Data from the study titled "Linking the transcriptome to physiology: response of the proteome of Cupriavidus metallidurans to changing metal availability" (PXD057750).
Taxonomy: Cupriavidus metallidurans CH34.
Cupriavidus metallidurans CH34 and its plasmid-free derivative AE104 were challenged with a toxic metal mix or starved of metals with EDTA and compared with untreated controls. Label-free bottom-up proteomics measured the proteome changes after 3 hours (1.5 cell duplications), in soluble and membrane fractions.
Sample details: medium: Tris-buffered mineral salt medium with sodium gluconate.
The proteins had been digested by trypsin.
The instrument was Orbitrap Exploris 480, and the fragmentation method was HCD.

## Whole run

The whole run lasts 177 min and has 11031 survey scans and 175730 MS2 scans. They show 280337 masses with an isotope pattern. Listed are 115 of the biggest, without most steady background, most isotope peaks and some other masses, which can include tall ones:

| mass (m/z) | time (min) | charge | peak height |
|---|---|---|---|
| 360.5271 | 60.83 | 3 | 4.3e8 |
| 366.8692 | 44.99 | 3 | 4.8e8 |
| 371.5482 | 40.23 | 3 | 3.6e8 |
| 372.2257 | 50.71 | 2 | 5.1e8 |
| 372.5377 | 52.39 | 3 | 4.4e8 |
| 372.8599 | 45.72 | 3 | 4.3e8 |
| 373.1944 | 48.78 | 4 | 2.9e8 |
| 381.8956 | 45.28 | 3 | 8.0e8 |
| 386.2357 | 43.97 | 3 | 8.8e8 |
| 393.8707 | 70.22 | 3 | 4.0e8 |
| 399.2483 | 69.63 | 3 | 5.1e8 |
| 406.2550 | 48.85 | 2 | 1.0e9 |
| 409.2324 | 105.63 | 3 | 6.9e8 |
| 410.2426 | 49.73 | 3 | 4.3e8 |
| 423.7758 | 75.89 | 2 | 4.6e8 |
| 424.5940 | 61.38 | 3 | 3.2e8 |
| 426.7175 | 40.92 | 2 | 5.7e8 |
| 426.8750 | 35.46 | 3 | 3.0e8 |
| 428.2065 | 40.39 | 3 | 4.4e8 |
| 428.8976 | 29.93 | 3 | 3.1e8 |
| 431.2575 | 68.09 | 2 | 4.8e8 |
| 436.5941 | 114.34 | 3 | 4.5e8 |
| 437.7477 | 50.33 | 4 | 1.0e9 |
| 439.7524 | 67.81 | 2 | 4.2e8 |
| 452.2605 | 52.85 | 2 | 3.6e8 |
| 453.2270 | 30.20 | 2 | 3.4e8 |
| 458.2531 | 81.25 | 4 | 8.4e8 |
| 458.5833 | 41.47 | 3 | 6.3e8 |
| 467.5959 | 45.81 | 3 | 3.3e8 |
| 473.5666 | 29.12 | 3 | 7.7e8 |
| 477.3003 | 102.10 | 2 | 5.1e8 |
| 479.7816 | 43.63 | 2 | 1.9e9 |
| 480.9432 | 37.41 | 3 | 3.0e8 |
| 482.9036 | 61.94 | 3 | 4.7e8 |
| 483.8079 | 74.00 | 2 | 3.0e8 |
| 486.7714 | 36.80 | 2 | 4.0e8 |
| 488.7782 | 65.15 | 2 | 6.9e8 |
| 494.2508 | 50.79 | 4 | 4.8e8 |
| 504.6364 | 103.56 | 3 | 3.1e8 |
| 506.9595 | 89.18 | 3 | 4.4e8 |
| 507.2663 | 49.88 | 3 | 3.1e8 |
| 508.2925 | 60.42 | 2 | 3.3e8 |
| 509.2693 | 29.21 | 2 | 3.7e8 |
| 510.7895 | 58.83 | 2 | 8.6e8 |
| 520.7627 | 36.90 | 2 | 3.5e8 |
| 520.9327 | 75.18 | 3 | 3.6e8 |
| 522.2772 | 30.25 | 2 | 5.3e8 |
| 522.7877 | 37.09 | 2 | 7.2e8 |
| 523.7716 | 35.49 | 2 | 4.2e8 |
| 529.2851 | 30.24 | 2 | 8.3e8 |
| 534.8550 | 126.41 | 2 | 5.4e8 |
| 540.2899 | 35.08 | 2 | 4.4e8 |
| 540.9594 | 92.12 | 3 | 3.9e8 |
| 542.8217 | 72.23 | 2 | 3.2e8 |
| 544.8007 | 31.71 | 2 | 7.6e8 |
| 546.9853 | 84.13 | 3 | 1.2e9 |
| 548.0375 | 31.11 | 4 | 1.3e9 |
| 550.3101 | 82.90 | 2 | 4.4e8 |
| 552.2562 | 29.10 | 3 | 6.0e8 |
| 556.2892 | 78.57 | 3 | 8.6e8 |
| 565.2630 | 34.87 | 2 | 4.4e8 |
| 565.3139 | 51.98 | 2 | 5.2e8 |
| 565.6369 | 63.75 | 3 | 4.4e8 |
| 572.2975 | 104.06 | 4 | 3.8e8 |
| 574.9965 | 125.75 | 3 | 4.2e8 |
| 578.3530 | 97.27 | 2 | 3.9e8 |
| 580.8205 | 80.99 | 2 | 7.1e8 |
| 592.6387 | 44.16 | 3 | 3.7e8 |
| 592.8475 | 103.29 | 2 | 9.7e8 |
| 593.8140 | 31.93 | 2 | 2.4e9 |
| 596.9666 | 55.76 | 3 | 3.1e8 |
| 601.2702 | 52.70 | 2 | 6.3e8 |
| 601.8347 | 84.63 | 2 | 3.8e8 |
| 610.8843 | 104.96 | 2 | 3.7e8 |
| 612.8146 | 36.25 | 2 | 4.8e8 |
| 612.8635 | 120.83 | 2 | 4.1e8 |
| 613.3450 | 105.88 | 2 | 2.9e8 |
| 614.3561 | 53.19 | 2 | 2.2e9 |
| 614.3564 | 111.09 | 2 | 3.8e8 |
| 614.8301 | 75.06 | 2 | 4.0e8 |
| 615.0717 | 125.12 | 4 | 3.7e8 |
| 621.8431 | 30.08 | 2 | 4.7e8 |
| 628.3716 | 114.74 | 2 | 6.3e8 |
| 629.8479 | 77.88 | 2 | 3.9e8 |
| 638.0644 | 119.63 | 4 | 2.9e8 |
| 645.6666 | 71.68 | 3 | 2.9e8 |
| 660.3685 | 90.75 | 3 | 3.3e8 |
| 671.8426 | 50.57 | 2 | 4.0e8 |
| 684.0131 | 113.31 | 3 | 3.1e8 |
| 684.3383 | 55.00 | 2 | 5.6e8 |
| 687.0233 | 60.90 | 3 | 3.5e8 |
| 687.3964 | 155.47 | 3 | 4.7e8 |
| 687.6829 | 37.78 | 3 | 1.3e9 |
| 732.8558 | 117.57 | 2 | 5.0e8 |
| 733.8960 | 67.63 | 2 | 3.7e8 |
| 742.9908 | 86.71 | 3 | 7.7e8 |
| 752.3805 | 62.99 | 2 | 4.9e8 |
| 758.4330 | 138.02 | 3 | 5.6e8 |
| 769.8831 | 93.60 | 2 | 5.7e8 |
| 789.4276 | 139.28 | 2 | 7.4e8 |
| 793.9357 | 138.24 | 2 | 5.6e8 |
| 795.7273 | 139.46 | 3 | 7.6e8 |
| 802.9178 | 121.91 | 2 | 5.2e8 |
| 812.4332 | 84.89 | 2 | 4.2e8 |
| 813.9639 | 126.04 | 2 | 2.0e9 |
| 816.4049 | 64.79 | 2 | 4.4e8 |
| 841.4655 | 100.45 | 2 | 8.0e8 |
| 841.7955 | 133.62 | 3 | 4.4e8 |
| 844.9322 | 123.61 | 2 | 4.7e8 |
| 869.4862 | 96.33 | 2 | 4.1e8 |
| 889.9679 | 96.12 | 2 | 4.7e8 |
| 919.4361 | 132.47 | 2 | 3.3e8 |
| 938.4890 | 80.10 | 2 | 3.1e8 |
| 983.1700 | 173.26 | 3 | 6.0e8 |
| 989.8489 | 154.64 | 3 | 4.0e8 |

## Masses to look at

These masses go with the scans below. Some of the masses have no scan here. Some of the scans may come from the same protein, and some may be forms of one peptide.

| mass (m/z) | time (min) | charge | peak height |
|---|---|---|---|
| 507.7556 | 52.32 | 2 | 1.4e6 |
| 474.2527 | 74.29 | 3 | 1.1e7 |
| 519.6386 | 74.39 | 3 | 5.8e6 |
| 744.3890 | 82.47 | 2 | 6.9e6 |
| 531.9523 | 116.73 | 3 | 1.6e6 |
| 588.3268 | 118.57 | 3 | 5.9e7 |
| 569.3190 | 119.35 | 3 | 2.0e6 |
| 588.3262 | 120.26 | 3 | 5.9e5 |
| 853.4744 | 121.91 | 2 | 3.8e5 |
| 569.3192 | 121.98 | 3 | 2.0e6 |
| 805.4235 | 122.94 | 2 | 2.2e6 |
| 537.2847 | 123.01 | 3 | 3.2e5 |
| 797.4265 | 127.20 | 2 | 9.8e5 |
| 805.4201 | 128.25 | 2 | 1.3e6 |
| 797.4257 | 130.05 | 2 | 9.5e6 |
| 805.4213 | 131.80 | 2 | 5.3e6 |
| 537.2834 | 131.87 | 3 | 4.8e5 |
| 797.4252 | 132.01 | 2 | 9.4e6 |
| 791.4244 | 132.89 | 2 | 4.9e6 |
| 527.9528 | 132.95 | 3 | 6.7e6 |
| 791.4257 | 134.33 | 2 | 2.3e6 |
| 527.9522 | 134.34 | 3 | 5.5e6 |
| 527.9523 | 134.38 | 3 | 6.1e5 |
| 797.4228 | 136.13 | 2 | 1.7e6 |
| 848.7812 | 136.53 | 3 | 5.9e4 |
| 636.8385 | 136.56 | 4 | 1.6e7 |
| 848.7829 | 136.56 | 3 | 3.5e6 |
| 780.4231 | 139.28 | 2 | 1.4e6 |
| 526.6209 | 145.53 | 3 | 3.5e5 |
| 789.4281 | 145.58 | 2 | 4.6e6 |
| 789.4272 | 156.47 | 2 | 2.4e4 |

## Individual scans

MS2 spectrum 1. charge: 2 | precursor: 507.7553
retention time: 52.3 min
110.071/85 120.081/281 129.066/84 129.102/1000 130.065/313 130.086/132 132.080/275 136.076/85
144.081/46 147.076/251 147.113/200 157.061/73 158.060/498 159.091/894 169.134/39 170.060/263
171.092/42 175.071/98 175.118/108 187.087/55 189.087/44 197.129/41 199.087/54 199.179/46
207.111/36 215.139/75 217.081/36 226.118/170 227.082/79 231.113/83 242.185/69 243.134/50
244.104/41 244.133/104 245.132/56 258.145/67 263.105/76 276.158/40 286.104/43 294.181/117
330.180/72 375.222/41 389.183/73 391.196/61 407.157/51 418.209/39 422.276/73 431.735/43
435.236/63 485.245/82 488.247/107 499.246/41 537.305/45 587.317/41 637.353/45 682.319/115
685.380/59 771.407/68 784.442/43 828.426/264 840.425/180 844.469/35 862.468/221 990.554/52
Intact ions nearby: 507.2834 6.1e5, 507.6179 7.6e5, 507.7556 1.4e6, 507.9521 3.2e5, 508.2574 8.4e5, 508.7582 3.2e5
Top candidate: WGSFDKFK (very high)
Labelled peaks: 120.081 [Imm-F], 129.102 [y1-H2O], 130.086 [y1-NH3], 147.113 [y1], 159.091 [Imm-W], 294.181 [y2], 391.196 [int FDK], 407.157 [int GSFD], 422.276 [y3], 499.246 [prec-NH3^2], 537.305 [y4], 771.407 [y6], 828.426 [y7]

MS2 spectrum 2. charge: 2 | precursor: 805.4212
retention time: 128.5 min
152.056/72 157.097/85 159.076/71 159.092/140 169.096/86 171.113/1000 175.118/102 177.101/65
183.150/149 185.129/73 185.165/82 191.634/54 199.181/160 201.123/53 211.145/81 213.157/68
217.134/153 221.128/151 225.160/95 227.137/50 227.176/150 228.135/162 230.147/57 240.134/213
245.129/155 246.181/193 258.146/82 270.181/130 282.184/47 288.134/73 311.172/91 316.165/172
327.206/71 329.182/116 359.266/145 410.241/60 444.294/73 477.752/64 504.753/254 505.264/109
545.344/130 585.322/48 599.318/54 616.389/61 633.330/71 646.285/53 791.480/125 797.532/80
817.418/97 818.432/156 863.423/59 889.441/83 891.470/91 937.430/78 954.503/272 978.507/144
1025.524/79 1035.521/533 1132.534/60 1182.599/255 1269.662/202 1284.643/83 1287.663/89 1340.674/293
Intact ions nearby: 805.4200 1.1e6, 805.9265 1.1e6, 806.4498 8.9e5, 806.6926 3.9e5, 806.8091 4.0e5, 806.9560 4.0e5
Top candidate: VAVGTFGSGW(diox)AWLVK (high)
Labelled peaks: 157.097 [int VG], 159.076 [int GT], 159.092 [Imm-W], 171.113 [b2], 228.135 [int AVG], 240.134 [int VGT-H2O], 246.181 [y2], 258.146 [int VGT], 270.181 [b3], 327.206 [b4], 329.182 [int AVGT], 359.266 [y3], 410.241 [b5-H2O], 545.344 [y4], 616.389 [y5], 633.330 [y11-H2O^2], 817.418 [y6-NH3], 891.470 [y7], 978.507 [y8], 1035.521 [y9], 1182.599 [y10], 1340.674 [y12]

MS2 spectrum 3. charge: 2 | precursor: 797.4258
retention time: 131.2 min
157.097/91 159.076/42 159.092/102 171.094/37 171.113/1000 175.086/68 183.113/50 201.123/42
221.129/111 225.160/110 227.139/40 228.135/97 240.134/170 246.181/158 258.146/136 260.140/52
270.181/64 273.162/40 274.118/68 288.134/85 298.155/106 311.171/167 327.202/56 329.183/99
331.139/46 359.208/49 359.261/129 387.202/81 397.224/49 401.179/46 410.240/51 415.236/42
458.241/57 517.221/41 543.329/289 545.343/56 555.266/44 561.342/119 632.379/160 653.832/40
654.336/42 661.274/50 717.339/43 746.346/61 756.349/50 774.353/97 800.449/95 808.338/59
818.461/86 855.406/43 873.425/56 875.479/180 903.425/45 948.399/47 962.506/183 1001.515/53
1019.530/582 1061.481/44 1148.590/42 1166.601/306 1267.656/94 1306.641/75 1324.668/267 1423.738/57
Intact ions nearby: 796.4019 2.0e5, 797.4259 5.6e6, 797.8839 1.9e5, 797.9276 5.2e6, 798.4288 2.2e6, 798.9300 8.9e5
Compared with scan 2, the neutral mass is about 15.99 Da lighter. Recurring here: that scan's b2, b3, b4, y2 and y3. Moved by the same mass: that scan's y7 to 875.479, y8 to 962.506, y9 to 1019.530, y10 to 1166.601, y12 to 1324.668.
Top candidate: VAVGTFGSGWAW(ox)LVK (moderate)
Labelled peaks: 157.097 [int VG], 159.076 [int GT], 159.092 [Imm-W], 171.113 [b2], 228.135 [int AVG], 240.134 [int VGT-H2O], 246.181 [y2], 258.146 [int VGT], 270.181 [b3], 274.118 [int AW(ox)], 327.202 [b4], 329.183 [int AVGT], 331.139 [int SGW], 359.261 [y3], 387.202 [int AW(ox)L], 410.240 [b5-H2O], 415.236 [int W(ox)LV], 517.221 [int GWAW(ox)], 543.329 [y4-H2O], 561.342 [y4], 632.379 [y5], 653.832 [y12-H2O^2], 654.336 [y12-H2O^2 isotope], 818.461 [y6], 875.479 [y7], 962.506 [y8], 1001.515 [y9-H2O], 1019.530 [y9], 1148.590 [y10-H2O], 1166.601 [y10], 1267.656 [y11], 1324.668 [y12], 1423.738 [y13]

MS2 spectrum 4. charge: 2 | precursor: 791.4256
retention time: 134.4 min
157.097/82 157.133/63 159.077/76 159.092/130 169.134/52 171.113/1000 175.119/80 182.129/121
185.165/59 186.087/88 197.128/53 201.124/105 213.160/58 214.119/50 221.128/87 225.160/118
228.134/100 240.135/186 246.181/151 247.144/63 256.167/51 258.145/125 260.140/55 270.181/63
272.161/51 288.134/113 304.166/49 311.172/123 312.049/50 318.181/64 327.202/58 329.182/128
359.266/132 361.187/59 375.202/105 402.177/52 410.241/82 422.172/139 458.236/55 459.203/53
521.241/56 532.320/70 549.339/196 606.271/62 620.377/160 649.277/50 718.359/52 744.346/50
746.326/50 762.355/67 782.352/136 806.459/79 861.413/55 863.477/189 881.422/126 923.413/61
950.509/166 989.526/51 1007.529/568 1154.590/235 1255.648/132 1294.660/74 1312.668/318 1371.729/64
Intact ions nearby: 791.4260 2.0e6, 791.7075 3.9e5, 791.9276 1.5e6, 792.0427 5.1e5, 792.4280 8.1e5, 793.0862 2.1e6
Against scan 2, this peptide measures about 27.99 Da lighter. Shared peaks include that scan's b2, b3, b4, y2 and y3. Shifted by that mass: scan 2's y7 to 863.477, y8 to 950.509, y9 to 1007.529, y10 to 1154.590, y12 to 1312.668.
Top candidate: VAVGTFGSGWAW(kyn)LVK (high)
Labelled peaks: 157.097 [int VG], 159.077 [int GT], 159.092 [Imm-W], 171.113 [b2], 185.165 [int LV-CO], 213.160 [int LV], 228.134 [int AVG], 240.135 [int VGT-H2O], 246.181 [y2], 258.145 [int VGT], 270.181 [b3], 304.166 [int W(kyn)L], 327.202 [b4], 329.182 [int AVGT], 359.266 [y3], 375.202 [int AW(kyn)L], 402.177 [int SGWA], 410.241 [b5-H2O], 549.339 [y4], 620.377 [y5], 806.459 [y6], 863.477 [y7], 950.509 [y8], 989.526 [y9-H2O], 1007.529 [y9], 1154.590 [y10], 1255.648 [y11], 1294.660 [y12-H2O], 1312.668 [y12]

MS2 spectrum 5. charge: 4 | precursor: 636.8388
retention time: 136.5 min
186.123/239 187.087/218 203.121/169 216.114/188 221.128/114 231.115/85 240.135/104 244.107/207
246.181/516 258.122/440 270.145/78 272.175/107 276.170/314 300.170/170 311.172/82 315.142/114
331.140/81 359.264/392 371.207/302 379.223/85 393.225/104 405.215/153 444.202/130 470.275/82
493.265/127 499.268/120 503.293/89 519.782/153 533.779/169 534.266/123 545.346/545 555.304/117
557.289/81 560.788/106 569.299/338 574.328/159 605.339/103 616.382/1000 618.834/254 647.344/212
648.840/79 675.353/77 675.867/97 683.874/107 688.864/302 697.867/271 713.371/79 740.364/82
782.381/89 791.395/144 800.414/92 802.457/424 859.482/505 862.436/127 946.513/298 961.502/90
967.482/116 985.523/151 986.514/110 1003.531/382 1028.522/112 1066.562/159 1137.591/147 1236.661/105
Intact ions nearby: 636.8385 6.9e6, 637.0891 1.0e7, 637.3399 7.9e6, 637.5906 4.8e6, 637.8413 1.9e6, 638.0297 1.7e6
Against scan 2, this peptide measures about 934.50 Da heavier. Shared peaks include that scan's y2, y3, y4 and y5.
Top candidate: FKEEFTK(cam)VAVGTFGSGWAWLVK (high)
Labelled peaks: 216.114 [int GW-CO], 244.107 [int GW], 246.181 [y2], 258.122 [int WA], 272.175 [int WL-CO], 276.170 [b2], 300.170 [int WL], 315.142 [int GWA], 331.140 [int SGW], 359.264 [y3], 371.207 [int AWL], 393.225 [y6-NH3^2], 405.215 [b3], 444.202 [int WAW], 470.275 [int AWLV], 493.265 [y9-H2O^2], 533.779 [b8^2], 545.346 [y4], 557.289 [int WAWL], 560.788 [b9-NH3^2], 569.299 [b9^2], 616.382 [y5], 618.834 [b10^2], 647.344 [b11^2], 688.864 [b12-H2O^2], 697.867 [b12^2], 782.381 [b6], 791.395 [b14-NH3^2], 802.457 [y6], 859.482 [y7], 946.513 [y8], 967.482 [b7], 985.523 [y9-H2O], 986.514 [y9-NH3], 1003.531 [y9], 1066.562 [b8], 1137.591 [b9], 1236.661 [b10]

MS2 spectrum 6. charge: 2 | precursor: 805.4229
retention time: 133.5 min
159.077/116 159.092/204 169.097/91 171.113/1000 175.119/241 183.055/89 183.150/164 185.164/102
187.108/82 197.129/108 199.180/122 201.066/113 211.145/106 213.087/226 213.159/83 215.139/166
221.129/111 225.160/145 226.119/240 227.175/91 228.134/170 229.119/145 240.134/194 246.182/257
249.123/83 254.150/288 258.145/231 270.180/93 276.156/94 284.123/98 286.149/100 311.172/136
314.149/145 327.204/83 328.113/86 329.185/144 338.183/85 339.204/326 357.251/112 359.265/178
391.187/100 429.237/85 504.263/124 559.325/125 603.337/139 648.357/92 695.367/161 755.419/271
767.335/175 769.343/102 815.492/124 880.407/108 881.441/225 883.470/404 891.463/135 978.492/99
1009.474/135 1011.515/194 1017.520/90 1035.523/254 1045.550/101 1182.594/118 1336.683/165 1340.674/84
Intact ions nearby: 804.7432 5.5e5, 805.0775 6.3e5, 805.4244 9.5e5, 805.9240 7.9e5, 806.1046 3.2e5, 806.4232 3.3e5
Top candidate: VAVGTFGSGWAW(diox)LVK (low) or VAVGTFGSGW(diox)AWLVK (low)
Same sequence; the site is what is uncertain.
Labelled peaks for the leading candidate: 159.092 [Imm-W], 171.113 [b2], 228.134 [int AVG], 240.134 [int VGT-H2O], 246.182 [y2], 258.145 [int VGT], 270.180 [b3], 327.204 [b4], 359.265 [y3], 559.325 [y4-H2O], 891.463 [y7], 978.492 [y8], 1017.520 [y9-H2O], 1035.523 [y9], 1182.594 [y10], 1340.674 [y12]

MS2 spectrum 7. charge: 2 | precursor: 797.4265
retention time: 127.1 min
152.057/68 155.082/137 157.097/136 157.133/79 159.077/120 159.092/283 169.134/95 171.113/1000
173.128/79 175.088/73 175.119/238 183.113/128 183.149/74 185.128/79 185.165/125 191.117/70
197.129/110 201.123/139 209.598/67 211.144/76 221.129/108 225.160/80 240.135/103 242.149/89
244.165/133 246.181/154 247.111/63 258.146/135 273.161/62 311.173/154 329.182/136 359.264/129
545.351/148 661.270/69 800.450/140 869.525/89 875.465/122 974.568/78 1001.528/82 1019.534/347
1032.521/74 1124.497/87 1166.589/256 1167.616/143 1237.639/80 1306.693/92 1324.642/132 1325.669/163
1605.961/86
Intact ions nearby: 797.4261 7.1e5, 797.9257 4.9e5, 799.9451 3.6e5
Compared with scan 4, the neutral mass is about 12.00 Da heavier. The peaks in common include that scan's b2, y2 and y3. Shifted by that mass: that scan's y7 to 875.465, y9 to 1019.534, y10 to 1166.589, y12 to 1324.642.
Top candidate: VAVGTFGSGW(ox)AWLVK (moderate) or VAVGTFGSGWAW(ox)LVK (very low)
Same sequence; the site is what is uncertain.
Labelled peaks for the leading candidate: 159.092 [Imm-W], 171.113 [b2], 240.135 [int VGT-H2O], 246.181 [y2], 258.146 [int VGT], 329.182 [int AVGT], 359.264 [y3], 545.351 [y4], 875.465 [y7], 1001.528 [y9-H2O], 1019.534 [y9], 1166.589 [y10], 1324.642 [y12]

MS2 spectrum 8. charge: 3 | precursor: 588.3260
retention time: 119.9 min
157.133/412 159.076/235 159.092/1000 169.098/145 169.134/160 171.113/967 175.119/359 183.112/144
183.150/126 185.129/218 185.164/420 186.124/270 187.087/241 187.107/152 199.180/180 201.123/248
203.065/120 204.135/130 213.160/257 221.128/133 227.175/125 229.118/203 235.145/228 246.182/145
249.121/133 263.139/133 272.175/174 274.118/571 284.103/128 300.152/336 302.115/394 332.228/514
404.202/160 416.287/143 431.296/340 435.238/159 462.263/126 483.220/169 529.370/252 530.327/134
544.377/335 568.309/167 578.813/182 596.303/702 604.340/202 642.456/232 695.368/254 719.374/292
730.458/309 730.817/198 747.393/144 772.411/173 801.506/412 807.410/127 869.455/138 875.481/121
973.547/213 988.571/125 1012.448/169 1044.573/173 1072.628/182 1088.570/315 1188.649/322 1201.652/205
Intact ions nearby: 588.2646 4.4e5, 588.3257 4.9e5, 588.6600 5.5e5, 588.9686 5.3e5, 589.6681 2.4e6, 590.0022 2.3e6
Relative to scan 4, the neutral mass is about 181.12 Da heavier. The peaks in common include that scan's b2. Shifted by that mass: scan 4's y4 to 730.458 (y5 here), y5 to 801.506 (y6 here), y9 to 1188.649 (y10 here).
Top candidate: VAVGTFGSGWAWLVKK(cam) (moderate)
Labelled peaks: 159.092 [Imm-W], 171.113 [b2], 186.124 [y1-H2O], 187.107 [y1-NH3], 204.135 [y1], 332.228 [y2], 431.296 [y3], 544.377 [y4], 719.374 [b8], 730.458 [y5], 747.393 [y13^2], 801.506 [y6], 1188.649 [y10]

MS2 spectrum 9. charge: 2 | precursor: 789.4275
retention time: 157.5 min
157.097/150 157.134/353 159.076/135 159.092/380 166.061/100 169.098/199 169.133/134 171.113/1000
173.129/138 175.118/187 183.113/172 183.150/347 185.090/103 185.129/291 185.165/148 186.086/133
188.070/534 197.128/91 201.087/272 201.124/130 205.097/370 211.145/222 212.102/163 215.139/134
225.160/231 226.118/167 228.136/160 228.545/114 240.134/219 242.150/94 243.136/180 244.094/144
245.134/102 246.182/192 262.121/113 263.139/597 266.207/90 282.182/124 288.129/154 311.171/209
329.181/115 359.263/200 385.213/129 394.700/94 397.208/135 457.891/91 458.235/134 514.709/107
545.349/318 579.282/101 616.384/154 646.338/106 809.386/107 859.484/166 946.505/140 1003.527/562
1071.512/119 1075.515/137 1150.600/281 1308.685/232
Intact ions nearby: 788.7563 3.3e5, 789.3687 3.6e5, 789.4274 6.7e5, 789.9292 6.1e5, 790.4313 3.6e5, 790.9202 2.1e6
Compared with scan 4, the neutral mass is about 4.00 Da lighter. The peaks in common include scan 4's b2, y2 and y3. Moved by the same mass: that scan's y4 to 545.349, y5 to 616.384, y7 to 859.484, y8 to 946.505, y9 to 1003.527.
Top candidate: VAVGTFGSGWAWLVK (very high)
Labelled peaks: 159.092 [Imm-W], 171.113 [b2], 228.136 [int AVG], 246.182 [y2], 329.181 [int AVGT], 359.263 [y3], 545.349 [y4], 616.384 [y5], 646.338 [y12-NH3^2], 859.484 [y7], 946.505 [y8], 1003.527 [y9], 1150.600 [y10], 1308.685 [y12]

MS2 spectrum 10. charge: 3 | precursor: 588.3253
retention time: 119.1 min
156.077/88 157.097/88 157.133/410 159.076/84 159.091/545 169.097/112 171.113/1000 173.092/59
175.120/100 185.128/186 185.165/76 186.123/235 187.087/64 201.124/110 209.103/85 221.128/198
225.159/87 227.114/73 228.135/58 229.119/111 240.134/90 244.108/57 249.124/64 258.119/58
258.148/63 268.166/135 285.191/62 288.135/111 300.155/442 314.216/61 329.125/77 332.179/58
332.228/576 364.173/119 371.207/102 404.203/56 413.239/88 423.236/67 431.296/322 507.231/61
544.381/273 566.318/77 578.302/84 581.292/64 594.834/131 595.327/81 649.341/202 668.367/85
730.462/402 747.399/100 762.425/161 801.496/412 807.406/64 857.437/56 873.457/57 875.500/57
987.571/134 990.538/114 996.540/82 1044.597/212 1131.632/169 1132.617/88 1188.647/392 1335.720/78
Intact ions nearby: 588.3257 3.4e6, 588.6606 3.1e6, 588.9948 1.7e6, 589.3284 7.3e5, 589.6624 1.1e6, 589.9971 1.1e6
Relative to scan 9, this peptide measures about 185.11 Da heavier. Shared peaks include that scan's b2. Moved by the same mass: scan 9's y2 to 431.296 (y3 here), y3 to 544.381 (y4 here), y4 to 730.462 (y5 here), y5 to 801.496 (y6 here), y7 to 1044.597 (y8 here).
Top candidate: VAVGTFGSGWAWLVKK(cam) (low) or VAVGTFGSGWAWLVK(cam)K (very low)
Same sequence; the site is what is uncertain.
Labelled peaks for the leading candidate: 157.097 [int VG], 159.076 [int GT], 159.091 [Imm-W], 171.113 [b2], 186.123 [y1-H2O], 221.128 [int TF-CO], 228.135 [int AVG], 244.108 [int GW], 249.124 [int TF], 314.216 [y2-H2O], 332.228 [y2], 371.207 [int AWL], 431.296 [y3], 544.381 [y4], 566.318 [y9^2], 594.834 [y10^2], 668.367 [y11^2], 730.462 [y5], 747.399 [y13^2], 801.496 [y6], 987.571 [y7], 1044.597 [y8], 1131.632 [y9], 1188.647 [y10], 1335.720 [y11]

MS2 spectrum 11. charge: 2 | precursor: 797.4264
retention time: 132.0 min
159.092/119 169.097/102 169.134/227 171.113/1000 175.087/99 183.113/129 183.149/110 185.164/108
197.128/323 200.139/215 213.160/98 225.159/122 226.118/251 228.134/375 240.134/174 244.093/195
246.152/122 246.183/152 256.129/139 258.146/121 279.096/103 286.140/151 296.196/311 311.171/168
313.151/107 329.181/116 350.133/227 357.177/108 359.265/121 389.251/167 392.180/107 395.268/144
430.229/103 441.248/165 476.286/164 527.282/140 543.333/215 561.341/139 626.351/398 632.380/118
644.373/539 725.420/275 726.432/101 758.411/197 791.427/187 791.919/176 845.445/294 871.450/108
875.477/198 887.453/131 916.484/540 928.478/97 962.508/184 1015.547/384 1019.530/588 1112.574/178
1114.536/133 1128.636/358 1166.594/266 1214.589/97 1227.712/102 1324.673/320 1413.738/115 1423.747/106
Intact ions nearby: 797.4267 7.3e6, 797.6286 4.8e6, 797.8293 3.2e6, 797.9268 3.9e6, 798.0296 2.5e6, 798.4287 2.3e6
Relative to scan 9, this peptide measures about 16.00 Da heavier. Shared peaks include that scan's b2, y2 and y3. Shifted by that mass: that scan's y4 to 561.341, y5 to 632.380, y7 to 875.477, y8 to 962.508, y9 to 1019.530.
Top candidate: VAVGTFGSGWAW(ox)LVK (high)
Labelled peaks: 159.092 [Imm-W], 171.113 [b2], 228.134 [int AVG], 240.134 [int VGT-H2O], 246.183 [y2], 258.146 [int VGT], 329.181 [int AVGT], 359.265 [y3], 543.333 [y4-H2O], 561.341 [y4], 632.380 [y5], 875.477 [y7], 962.508 [y8], 1019.530 [y9], 1166.594 [y10], 1324.673 [y12], 1423.747 [y13]

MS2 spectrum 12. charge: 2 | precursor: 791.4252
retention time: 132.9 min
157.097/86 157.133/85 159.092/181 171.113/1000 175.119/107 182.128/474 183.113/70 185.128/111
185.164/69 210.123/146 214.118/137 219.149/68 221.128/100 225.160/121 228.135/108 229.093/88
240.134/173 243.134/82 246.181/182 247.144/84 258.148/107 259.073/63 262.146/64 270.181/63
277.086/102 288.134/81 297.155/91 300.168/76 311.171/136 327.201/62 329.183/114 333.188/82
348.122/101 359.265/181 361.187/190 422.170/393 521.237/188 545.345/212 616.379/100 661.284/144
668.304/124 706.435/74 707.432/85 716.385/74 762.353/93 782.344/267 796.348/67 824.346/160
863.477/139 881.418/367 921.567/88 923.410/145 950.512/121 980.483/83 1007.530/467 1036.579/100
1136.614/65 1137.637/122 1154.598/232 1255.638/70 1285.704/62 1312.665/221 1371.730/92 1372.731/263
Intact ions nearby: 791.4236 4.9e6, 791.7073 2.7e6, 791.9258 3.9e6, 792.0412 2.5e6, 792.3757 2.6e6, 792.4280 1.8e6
The same precursor as scan 4, but 2 min earlier. A modification may sit on another residue here, which would move the fragments between the two sites. Recurring here: that scan's y2, y3, y7, y8, y9, y10, y11 and y12.
Top candidate: VAVGTFGSGW(kyn)AWLVK (high)
Labelled peaks: 159.092 [Imm-W], 171.113 [b2], 228.135 [int AVG], 246.181 [y2], 270.181 [b3], 327.201 [b4], 329.183 [int AVGT], 359.265 [y3], 545.345 [y4], 616.379 [y5], 863.477 [y7], 950.512 [y8], 1007.530 [y9], 1154.598 [y10], 1255.638 [y11], 1312.665 [y12]

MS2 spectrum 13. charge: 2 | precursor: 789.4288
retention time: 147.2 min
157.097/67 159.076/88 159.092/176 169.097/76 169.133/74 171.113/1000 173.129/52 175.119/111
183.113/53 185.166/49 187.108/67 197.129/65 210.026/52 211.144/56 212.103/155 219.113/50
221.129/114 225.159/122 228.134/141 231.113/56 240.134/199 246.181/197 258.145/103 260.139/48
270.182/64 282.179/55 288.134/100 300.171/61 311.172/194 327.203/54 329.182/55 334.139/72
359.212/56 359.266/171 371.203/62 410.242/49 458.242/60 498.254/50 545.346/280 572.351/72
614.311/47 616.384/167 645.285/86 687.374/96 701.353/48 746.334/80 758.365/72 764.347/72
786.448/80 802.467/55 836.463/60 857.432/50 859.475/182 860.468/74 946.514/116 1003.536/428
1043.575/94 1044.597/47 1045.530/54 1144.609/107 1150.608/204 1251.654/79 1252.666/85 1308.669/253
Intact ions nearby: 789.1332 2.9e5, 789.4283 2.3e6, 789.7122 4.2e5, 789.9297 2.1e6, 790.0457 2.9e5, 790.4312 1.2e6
The same precursor as scan 9, but 10 min earlier. Shared peaks include that scan's y3, y4, y5, y7, y8, y9, y10 and y12.
Top candidate: VAVGTFGSGWAWLVK (very high)
Labelled peaks: 157.097 [int VG], 159.076 [int GT], 159.092 [Imm-W], 171.113 [b2], 228.134 [int AVG], 240.134 [int VGT-H2O], 246.181 [y2], 258.145 [int VGT], 270.182 [b3], 300.171 [int WL], 327.203 [b4], 329.182 [int AVGT], 359.266 [y3], 410.242 [b5-H2O], 545.346 [y4], 616.384 [y5], 802.467 [y6], 859.475 [y7], 946.514 [y8], 1003.536 [y9], 1150.608 [y10], 1251.654 [y11], 1252.666 [y11 isotope], 1308.669 [y12]

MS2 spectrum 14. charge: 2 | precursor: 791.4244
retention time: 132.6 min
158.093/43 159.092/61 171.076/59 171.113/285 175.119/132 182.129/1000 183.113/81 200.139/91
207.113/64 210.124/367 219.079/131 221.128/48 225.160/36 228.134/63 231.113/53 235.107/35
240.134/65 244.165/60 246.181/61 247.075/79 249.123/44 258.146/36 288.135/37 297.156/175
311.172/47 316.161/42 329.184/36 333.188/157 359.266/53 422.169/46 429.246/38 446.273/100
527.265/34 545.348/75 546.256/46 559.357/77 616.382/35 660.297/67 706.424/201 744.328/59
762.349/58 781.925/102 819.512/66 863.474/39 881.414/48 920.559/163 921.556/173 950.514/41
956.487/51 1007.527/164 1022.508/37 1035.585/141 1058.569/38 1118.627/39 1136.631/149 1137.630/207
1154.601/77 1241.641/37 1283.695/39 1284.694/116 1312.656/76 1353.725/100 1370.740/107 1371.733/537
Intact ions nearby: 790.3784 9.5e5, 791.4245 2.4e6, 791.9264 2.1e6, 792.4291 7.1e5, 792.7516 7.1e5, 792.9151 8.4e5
Top candidate: VAVGTFGSGW(kyn)AWLVK (low)
Labelled peaks: 159.092 [Imm-W], 171.113 [b2], 246.181 [y2], 359.266 [y3], 545.348 [y4], 616.382 [y5], 863.474 [y7], 950.514 [y8], 1007.527 [y9], 1154.601 [y10], 1312.656 [y12]

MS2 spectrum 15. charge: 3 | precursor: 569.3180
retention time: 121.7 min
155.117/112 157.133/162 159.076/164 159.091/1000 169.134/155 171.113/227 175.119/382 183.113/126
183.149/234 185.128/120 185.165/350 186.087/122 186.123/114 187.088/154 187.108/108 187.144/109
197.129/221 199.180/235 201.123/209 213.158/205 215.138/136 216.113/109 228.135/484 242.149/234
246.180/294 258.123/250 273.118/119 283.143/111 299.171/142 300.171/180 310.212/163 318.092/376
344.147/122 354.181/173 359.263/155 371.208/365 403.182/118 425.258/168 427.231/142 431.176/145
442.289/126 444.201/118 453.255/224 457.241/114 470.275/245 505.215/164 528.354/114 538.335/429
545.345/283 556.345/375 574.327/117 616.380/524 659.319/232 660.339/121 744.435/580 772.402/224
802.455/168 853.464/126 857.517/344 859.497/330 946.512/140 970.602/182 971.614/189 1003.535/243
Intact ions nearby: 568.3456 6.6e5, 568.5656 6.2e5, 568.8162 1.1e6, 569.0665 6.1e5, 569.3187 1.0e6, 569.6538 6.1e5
Against scan 13, the neutral mass is about 128.09 Da heavier. Recurring here: scan 13's y2, y3, y4, y5, y6, y8 and y9.
Top candidate: KVAVGTFGSGWAWLVK (very high)
Labelled peaks: 159.091 [Imm-W], 228.135 [int AVG], 246.180 [y2], 359.263 [y3], 371.208 [int AWL], 444.201 [int WAW], 470.275 [int AWLV], 538.335 [b6-H2O], 545.345 [y4], 556.345 [b6], 616.380 [y5], 802.455 [y6], 946.512 [y8], 1003.535 [y9]

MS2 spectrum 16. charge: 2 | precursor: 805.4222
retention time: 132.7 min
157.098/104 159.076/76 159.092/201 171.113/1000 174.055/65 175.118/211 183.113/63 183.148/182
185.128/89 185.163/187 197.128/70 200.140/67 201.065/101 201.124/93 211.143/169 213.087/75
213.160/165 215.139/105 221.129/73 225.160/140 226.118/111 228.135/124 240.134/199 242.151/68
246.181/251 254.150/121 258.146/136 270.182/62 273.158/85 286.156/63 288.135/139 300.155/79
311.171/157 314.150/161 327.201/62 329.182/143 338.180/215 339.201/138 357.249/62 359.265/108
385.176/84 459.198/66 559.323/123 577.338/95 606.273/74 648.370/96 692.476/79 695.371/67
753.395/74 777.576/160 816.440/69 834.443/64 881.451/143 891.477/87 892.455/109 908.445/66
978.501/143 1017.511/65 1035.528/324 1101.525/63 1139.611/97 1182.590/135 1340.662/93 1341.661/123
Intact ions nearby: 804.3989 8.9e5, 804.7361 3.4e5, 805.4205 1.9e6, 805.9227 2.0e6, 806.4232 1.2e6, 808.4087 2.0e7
Same precursor as scan 2, but 4 min later. A modification may sit on another residue here, which would move the fragments between the two sites. Recurring here: that scan's b4, y2, y3, y7, y8, y9, y10 and y12.
Top candidate: VAVGTFGSGWAW(diox)LVK (high)
Labelled peaks: 159.092 [Imm-W], 171.113 [b2], 228.135 [int AVG], 240.134 [int VGT-H2O], 246.181 [y2], 258.146 [int VGT], 270.182 [b3], 327.201 [b4], 329.182 [int AVGT], 359.265 [y3], 559.323 [y4-H2O], 577.338 [y4], 648.370 [y5], 834.443 [y6], 891.477 [y7], 978.501 [y8], 1017.511 [y9-H2O], 1035.528 [y9], 1182.590 [y10], 1340.662 [y12], 1341.661 [y12 isotope]

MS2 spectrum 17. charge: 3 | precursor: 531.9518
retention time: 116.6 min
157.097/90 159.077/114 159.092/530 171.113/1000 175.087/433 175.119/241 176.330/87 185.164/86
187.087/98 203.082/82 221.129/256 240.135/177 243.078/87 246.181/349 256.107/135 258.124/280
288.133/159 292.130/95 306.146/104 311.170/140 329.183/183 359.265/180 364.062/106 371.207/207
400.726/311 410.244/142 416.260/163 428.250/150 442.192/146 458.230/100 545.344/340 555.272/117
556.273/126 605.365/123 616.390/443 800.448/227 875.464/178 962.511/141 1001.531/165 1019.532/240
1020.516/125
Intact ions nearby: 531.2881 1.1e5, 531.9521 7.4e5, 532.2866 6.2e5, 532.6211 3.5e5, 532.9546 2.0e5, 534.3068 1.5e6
The same neutral mass as scan 11, in a different charge state, but 15 min earlier. A modification may sit on another residue here, which would move the fragments between the two sites. Recurring here: that scan's b2, y2, y3, y8 and y9.
Top candidate: VAVGTFGSGW(ox)AWLVK (moderate)
Labelled peaks: 157.097 [int VG], 159.077 [int GT], 159.092 [Imm-W], 171.113 [b2], 246.181 [y2], 258.124 [int AW], 288.133 [int GTF-H2O], 292.130 [int FGS], 306.146 [int GTF], 329.183 [int AVGT], 359.265 [y3], 371.207 [int AWL], 410.244 [b5-H2O], 428.250 [b5], 545.344 [y4], 962.511 [y8], 1019.532 [y9]

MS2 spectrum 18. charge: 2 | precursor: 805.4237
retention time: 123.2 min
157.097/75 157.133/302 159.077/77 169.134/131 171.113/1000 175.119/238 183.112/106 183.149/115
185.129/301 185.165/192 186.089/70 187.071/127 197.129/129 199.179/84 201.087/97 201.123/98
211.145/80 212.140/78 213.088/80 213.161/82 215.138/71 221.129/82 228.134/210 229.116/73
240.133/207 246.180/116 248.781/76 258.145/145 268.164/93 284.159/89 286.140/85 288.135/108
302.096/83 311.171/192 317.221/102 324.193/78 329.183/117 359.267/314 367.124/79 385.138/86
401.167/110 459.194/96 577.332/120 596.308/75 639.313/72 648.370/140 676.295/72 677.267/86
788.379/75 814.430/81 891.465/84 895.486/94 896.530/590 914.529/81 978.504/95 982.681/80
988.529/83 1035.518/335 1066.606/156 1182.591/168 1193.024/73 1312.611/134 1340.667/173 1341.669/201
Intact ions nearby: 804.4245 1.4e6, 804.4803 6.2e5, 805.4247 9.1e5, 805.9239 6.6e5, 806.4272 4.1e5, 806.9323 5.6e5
The same precursor as scan 16, but 10 min earlier. Shared peaks include scan 16's y3, y4, y5, y7, y8, y9, y10 and y12.
Top candidate: VAVGTFGSGWAW(diox)LVK (high)
Labelled peaks: 171.113 [b2], 228.134 [int AVG], 240.133 [int VGT-H2O], 246.180 [y2], 258.145 [int VGT], 329.183 [int AVGT], 359.267 [y3], 577.332 [y4], 648.370 [y5], 891.465 [y7], 978.504 [y8], 1035.518 [y9], 1182.591 [y10], 1340.667 [y12], 1341.669 [y12 isotope]

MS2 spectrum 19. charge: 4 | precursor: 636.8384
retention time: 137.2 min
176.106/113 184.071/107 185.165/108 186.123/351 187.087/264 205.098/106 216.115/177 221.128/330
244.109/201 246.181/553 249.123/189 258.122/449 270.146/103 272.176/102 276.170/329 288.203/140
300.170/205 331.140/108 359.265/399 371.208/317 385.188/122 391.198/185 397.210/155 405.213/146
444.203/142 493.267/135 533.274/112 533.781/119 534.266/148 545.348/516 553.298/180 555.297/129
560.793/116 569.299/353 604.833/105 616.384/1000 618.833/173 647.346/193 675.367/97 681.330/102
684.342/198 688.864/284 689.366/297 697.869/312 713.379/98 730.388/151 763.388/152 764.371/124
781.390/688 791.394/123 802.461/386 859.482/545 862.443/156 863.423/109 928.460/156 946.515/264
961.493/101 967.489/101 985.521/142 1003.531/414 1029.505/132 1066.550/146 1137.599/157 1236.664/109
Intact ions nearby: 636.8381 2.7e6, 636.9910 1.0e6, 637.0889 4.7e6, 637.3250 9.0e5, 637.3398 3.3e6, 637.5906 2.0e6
The same precursor as scan 5. Recurring here: that scan's y2, y3, y4, y5, y6, y7, y8 and y9.
Top candidate: FKEEFTK(cam)VAVGTFGSGWAWLVK (moderate)
Labelled peaks: 205.098 [int FG], 216.115 [int GW-CO], 221.128 [int FT-CO], 244.109 [int GW], 246.181 [y2], 249.123 [int FT], 258.122 [int WA], 272.176 [int WL-CO], 276.170 [b2], 300.170 [int WL], 331.140 [int SGW], 359.265 [y3], 371.208 [int AWL], 405.213 [b3], 444.203 [int WAW], 493.267 [y9-H2O^2], 533.781 [b8^2], 545.348 [y4], 560.793 [b9-NH3^2], 569.299 [b9^2], 616.384 [y5], 618.833 [b10^2], 647.346 [b11^2], 681.330 [b5], 688.864 [b12-H2O^2], 689.366 [b12-NH3^2], 697.869 [b12^2], 764.371 [b6-H2O], 791.394 [b14-NH3^2], 802.461 [y6], 859.482 [y7], 863.423 [b16-NH3^2], 946.515 [y8], 967.489 [b7], 985.521 [y9-H2O], 1003.531 [y9], 1066.550 [b8], 1137.599 [b9], 1236.664 [b10]

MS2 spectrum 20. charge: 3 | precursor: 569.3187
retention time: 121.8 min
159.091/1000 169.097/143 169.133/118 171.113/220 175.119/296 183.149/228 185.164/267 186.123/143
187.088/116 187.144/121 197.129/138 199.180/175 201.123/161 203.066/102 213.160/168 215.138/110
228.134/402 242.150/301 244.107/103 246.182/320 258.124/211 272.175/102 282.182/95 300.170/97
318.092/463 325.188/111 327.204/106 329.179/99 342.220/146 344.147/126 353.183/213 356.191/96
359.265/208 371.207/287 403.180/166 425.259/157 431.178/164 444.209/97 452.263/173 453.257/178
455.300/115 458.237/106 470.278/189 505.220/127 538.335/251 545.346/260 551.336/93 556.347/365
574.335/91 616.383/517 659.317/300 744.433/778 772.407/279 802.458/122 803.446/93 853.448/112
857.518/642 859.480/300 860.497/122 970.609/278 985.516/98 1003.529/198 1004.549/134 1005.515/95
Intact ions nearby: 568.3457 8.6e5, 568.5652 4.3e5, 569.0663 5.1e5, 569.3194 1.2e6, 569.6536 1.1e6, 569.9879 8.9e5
The same precursor as scan 15 and at about the same time. Recurring here: that scan's b6, y2, y3, y4, y5, y6 and y9.
Top candidate: KVAVGTFGSGWAWLVK (very high)
Labelled peaks: 159.091 [Imm-W], 228.134 [int AVG], 246.182 [y2], 282.182 [b3-NH3], 327.204 [int VAVG], 359.265 [y3], 371.207 [int AWL], 455.300 [b5], 470.278 [int AWLV], 538.335 [b6-H2O], 545.346 [y4], 556.347 [b6], 616.383 [y5], 802.458 [y6], 859.480 [y7], 985.516 [y9-H2O], 1003.529 [y9]

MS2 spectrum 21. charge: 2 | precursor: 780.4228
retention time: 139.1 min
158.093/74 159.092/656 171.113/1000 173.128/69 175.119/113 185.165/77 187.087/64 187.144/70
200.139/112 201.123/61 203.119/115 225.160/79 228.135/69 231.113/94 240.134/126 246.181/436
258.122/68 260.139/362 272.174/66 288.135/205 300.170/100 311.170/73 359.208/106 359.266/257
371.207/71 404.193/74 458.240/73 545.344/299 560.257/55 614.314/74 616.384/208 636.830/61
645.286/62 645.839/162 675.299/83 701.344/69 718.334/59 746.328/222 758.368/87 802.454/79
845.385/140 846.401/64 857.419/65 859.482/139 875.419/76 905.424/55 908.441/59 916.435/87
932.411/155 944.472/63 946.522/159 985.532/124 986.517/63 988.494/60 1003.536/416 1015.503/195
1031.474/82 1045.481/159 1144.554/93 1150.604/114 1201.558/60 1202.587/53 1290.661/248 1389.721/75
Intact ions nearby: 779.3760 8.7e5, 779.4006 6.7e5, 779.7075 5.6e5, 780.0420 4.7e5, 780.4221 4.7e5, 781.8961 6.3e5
Relative to scan 9, the neutral mass is about 18.01 Da lighter. Recurring here: that scan's y2, y3, y4, y5, y7, y8, y9 and y10. Shifted by that mass: that scan's y12 to 1290.661.
Top candidate: VAVGT(-h2o)FGSGWAWLVK (high)
Labelled peaks: 159.092 [Imm-W], 171.113 [b2], 203.119 [int T(-h2o)F-CO], 228.135 [int AVG], 231.113 [int T(-h2o)F], 240.134 [int VGT(-h2o)], 246.181 [y2], 258.122 [int WA], 272.174 [int WL-CO], 288.135 [int GT(-h2o)F], 300.170 [int WL], 311.170 [int AVGT(-h2o)], 359.266 [y3], 371.207 [int AWL], 545.344 [y4], 616.384 [y5], 636.830 [y12-H2O^2], 645.839 [y12^2], 758.368 [b9], 802.454 [y6], 859.482 [y7], 944.472 [b10], 946.522 [y8], 985.532 [y9-H2O], 986.517 [y9-NH3], 1003.536 [y9], 1015.503 [b11], 1150.604 [y10], 1201.558 [b12], 1290.661 [y12], 1389.721 [y13]

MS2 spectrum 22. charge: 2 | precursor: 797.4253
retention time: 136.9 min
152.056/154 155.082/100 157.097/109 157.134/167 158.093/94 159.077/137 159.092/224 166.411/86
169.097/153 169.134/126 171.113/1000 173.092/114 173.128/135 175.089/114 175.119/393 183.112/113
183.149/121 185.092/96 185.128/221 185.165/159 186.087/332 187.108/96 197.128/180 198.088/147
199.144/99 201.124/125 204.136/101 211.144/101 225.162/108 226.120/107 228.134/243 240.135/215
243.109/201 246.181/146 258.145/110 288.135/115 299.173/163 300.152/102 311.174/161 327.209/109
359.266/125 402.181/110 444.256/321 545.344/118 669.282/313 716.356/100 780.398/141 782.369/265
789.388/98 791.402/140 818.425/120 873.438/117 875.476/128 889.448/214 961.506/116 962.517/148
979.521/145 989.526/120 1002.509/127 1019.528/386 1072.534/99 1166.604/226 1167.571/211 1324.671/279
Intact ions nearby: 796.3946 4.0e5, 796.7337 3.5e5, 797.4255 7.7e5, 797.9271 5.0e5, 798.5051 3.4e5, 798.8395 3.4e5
Same precursor as scan 11, but 5 min later. A modification may sit on another residue here, which would move the fragments between the two sites. Recurring here: that scan's b2, y2, y3, y7, y8, y9, y10 and y12.
Top candidate: VAVGTFGSGW(ox)AWLVK (moderate)
Labelled peaks: 159.092 [Imm-W], 171.113 [b2], 228.134 [int AVG], 240.135 [int VGT-H2O], 246.181 [y2], 258.145 [int VGT], 359.266 [y3], 545.344 [y4], 875.476 [y7], 962.517 [y8], 1002.509 [y9-NH3], 1019.528 [y9], 1166.604 [y10], 1324.671 [y12]

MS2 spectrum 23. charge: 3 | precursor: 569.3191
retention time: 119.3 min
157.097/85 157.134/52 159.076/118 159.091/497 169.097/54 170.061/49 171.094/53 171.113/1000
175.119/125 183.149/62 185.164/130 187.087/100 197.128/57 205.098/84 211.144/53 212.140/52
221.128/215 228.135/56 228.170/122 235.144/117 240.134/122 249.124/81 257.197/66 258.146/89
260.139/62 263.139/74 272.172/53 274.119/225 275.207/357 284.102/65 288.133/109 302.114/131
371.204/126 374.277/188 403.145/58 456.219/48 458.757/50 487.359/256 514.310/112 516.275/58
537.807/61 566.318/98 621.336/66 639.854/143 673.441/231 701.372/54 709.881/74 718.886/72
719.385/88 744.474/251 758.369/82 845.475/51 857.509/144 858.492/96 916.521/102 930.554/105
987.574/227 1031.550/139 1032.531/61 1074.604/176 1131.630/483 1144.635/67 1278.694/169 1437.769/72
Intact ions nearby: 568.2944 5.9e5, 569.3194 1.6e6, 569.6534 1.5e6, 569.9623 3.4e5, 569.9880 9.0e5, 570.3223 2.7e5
Relative to scan 13, the neutral mass is about 128.09 Da heavier. Shared peaks include scan 13's b2. Moved by the same mass: scan 13's y2 to 374.277 (y3 here), y3 to 487.359 (y4 here), y4 to 673.441 (y5 here), y5 to 744.474 (y6 here), y6 to 930.554 (y7 here).
Top candidate: VAVGTFGSGWAWLVKK (very high)
Labelled peaks: 157.097 [int VG], 159.076 [int GT], 159.091 [Imm-W], 171.113 [b2], 205.098 [int FG], 221.128 [int TF-CO], 228.135 [int AVG], 228.170 [int VK], 240.134 [int VGT-H2O], 249.124 [int TF], 257.197 [y2-H2O], 258.146 [int VGT], 275.207 [y2], 371.204 [int AWL], 374.277 [y3], 487.359 [y4], 537.807 [y9^2], 566.318 [y10^2], 639.854 [y11^2], 673.441 [y5], 709.881 [y13-H2O^2], 718.886 [y13^2], 719.385 [y13^2 isotope], 744.474 [y6], 930.554 [y7], 987.574 [y8], 1074.604 [y9], 1131.630 [y10], 1278.694 [y11]

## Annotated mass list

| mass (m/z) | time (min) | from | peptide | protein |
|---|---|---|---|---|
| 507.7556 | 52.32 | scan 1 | WGSFDKFK | sodB |
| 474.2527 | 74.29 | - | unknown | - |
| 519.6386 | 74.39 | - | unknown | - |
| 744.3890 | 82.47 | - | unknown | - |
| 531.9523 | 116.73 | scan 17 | VAVGTFGSGW(ox)AWLVK (uncertain) | sodB, if the peptide is right |
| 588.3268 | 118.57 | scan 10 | VAVGTFGSGWAWLVKK(cam) (uncertain) | sodB, if the peptide is right |
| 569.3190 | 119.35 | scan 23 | VAVGTFGSGWAWLVKK | sodB |
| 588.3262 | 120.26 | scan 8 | VAVGTFGSGWAWLVKK(cam) (uncertain) | sodB, if the peptide is right |
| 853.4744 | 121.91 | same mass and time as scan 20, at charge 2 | KVAVGTFGSGWAWLVK | sodB |
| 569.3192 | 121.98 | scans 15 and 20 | KVAVGTFGSGWAWLVK | sodB |
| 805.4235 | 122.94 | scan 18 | VAVGTFGSGWAW(diox)LVK | sodB |
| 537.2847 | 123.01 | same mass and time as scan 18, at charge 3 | VAVGTFGSGWAW(diox)LVK | sodB |
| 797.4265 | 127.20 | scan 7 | VAVGTFGSGW(ox)AWLVK (uncertain) | sodB, if the peptide is right |
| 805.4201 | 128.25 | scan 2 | VAVGTFGSGW(diox)AWLVK | sodB |
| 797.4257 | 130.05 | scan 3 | VAVGTFGSGWAW(ox)LVK (uncertain) | sodB, if the peptide is right |
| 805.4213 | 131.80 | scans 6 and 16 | VAVGTFGSGWAW(diox)LVK | sodB |
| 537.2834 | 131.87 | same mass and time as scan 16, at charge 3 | VAVGTFGSGWAW(diox)LVK | sodB |
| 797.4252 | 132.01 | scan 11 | VAVGTFGSGWAW(ox)LVK | sodB |
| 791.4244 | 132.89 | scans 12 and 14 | VAVGTFGSGW(kyn)AWLVK | sodB |
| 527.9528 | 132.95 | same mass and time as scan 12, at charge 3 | VAVGTFGSGW(kyn)AWLVK | sodB |
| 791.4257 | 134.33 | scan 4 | VAVGTFGSGWAW(kyn)LVK | sodB |
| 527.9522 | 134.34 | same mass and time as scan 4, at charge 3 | VAVGTFGSGWAW(kyn)LVK | sodB |
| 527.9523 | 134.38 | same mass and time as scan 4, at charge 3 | VAVGTFGSGWAW(kyn)LVK | sodB |
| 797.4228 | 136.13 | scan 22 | VAVGTFGSGW(ox)AWLVK (uncertain) | sodB, if the peptide is right |
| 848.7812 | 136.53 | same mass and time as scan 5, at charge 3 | FKEEFTK(cam)VAVGTFGSGWAWLVK | sodB |
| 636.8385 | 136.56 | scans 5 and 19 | FKEEFTK(cam)VAVGTFGSGWAWLVK | sodB |
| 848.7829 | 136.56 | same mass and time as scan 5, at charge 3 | FKEEFTK(cam)VAVGTFGSGWAWLVK | sodB |
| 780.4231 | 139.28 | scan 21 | VAVGT(-h2o)FGSGWAWLVK | sodB |
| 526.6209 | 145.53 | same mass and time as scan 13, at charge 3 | VAVGTFGSGWAWLVK | sodB |
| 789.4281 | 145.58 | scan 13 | VAVGTFGSGWAWLVK | sodB |
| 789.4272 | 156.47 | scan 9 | VAVGTFGSGWAWLVK | sodB |

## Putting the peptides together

- Scans 1, 2, 4, 5, 6, 9, 11, 12, 13, 15, 16, 18, 20, 21 and 23: 5 peptides of Superoxide dismutase (sodB, Q1LR01). These scans cover residues 101-129 of its 192 residues. Scans 3, 7, 8, 10, 14, 17, 19 and 22 may belong here too.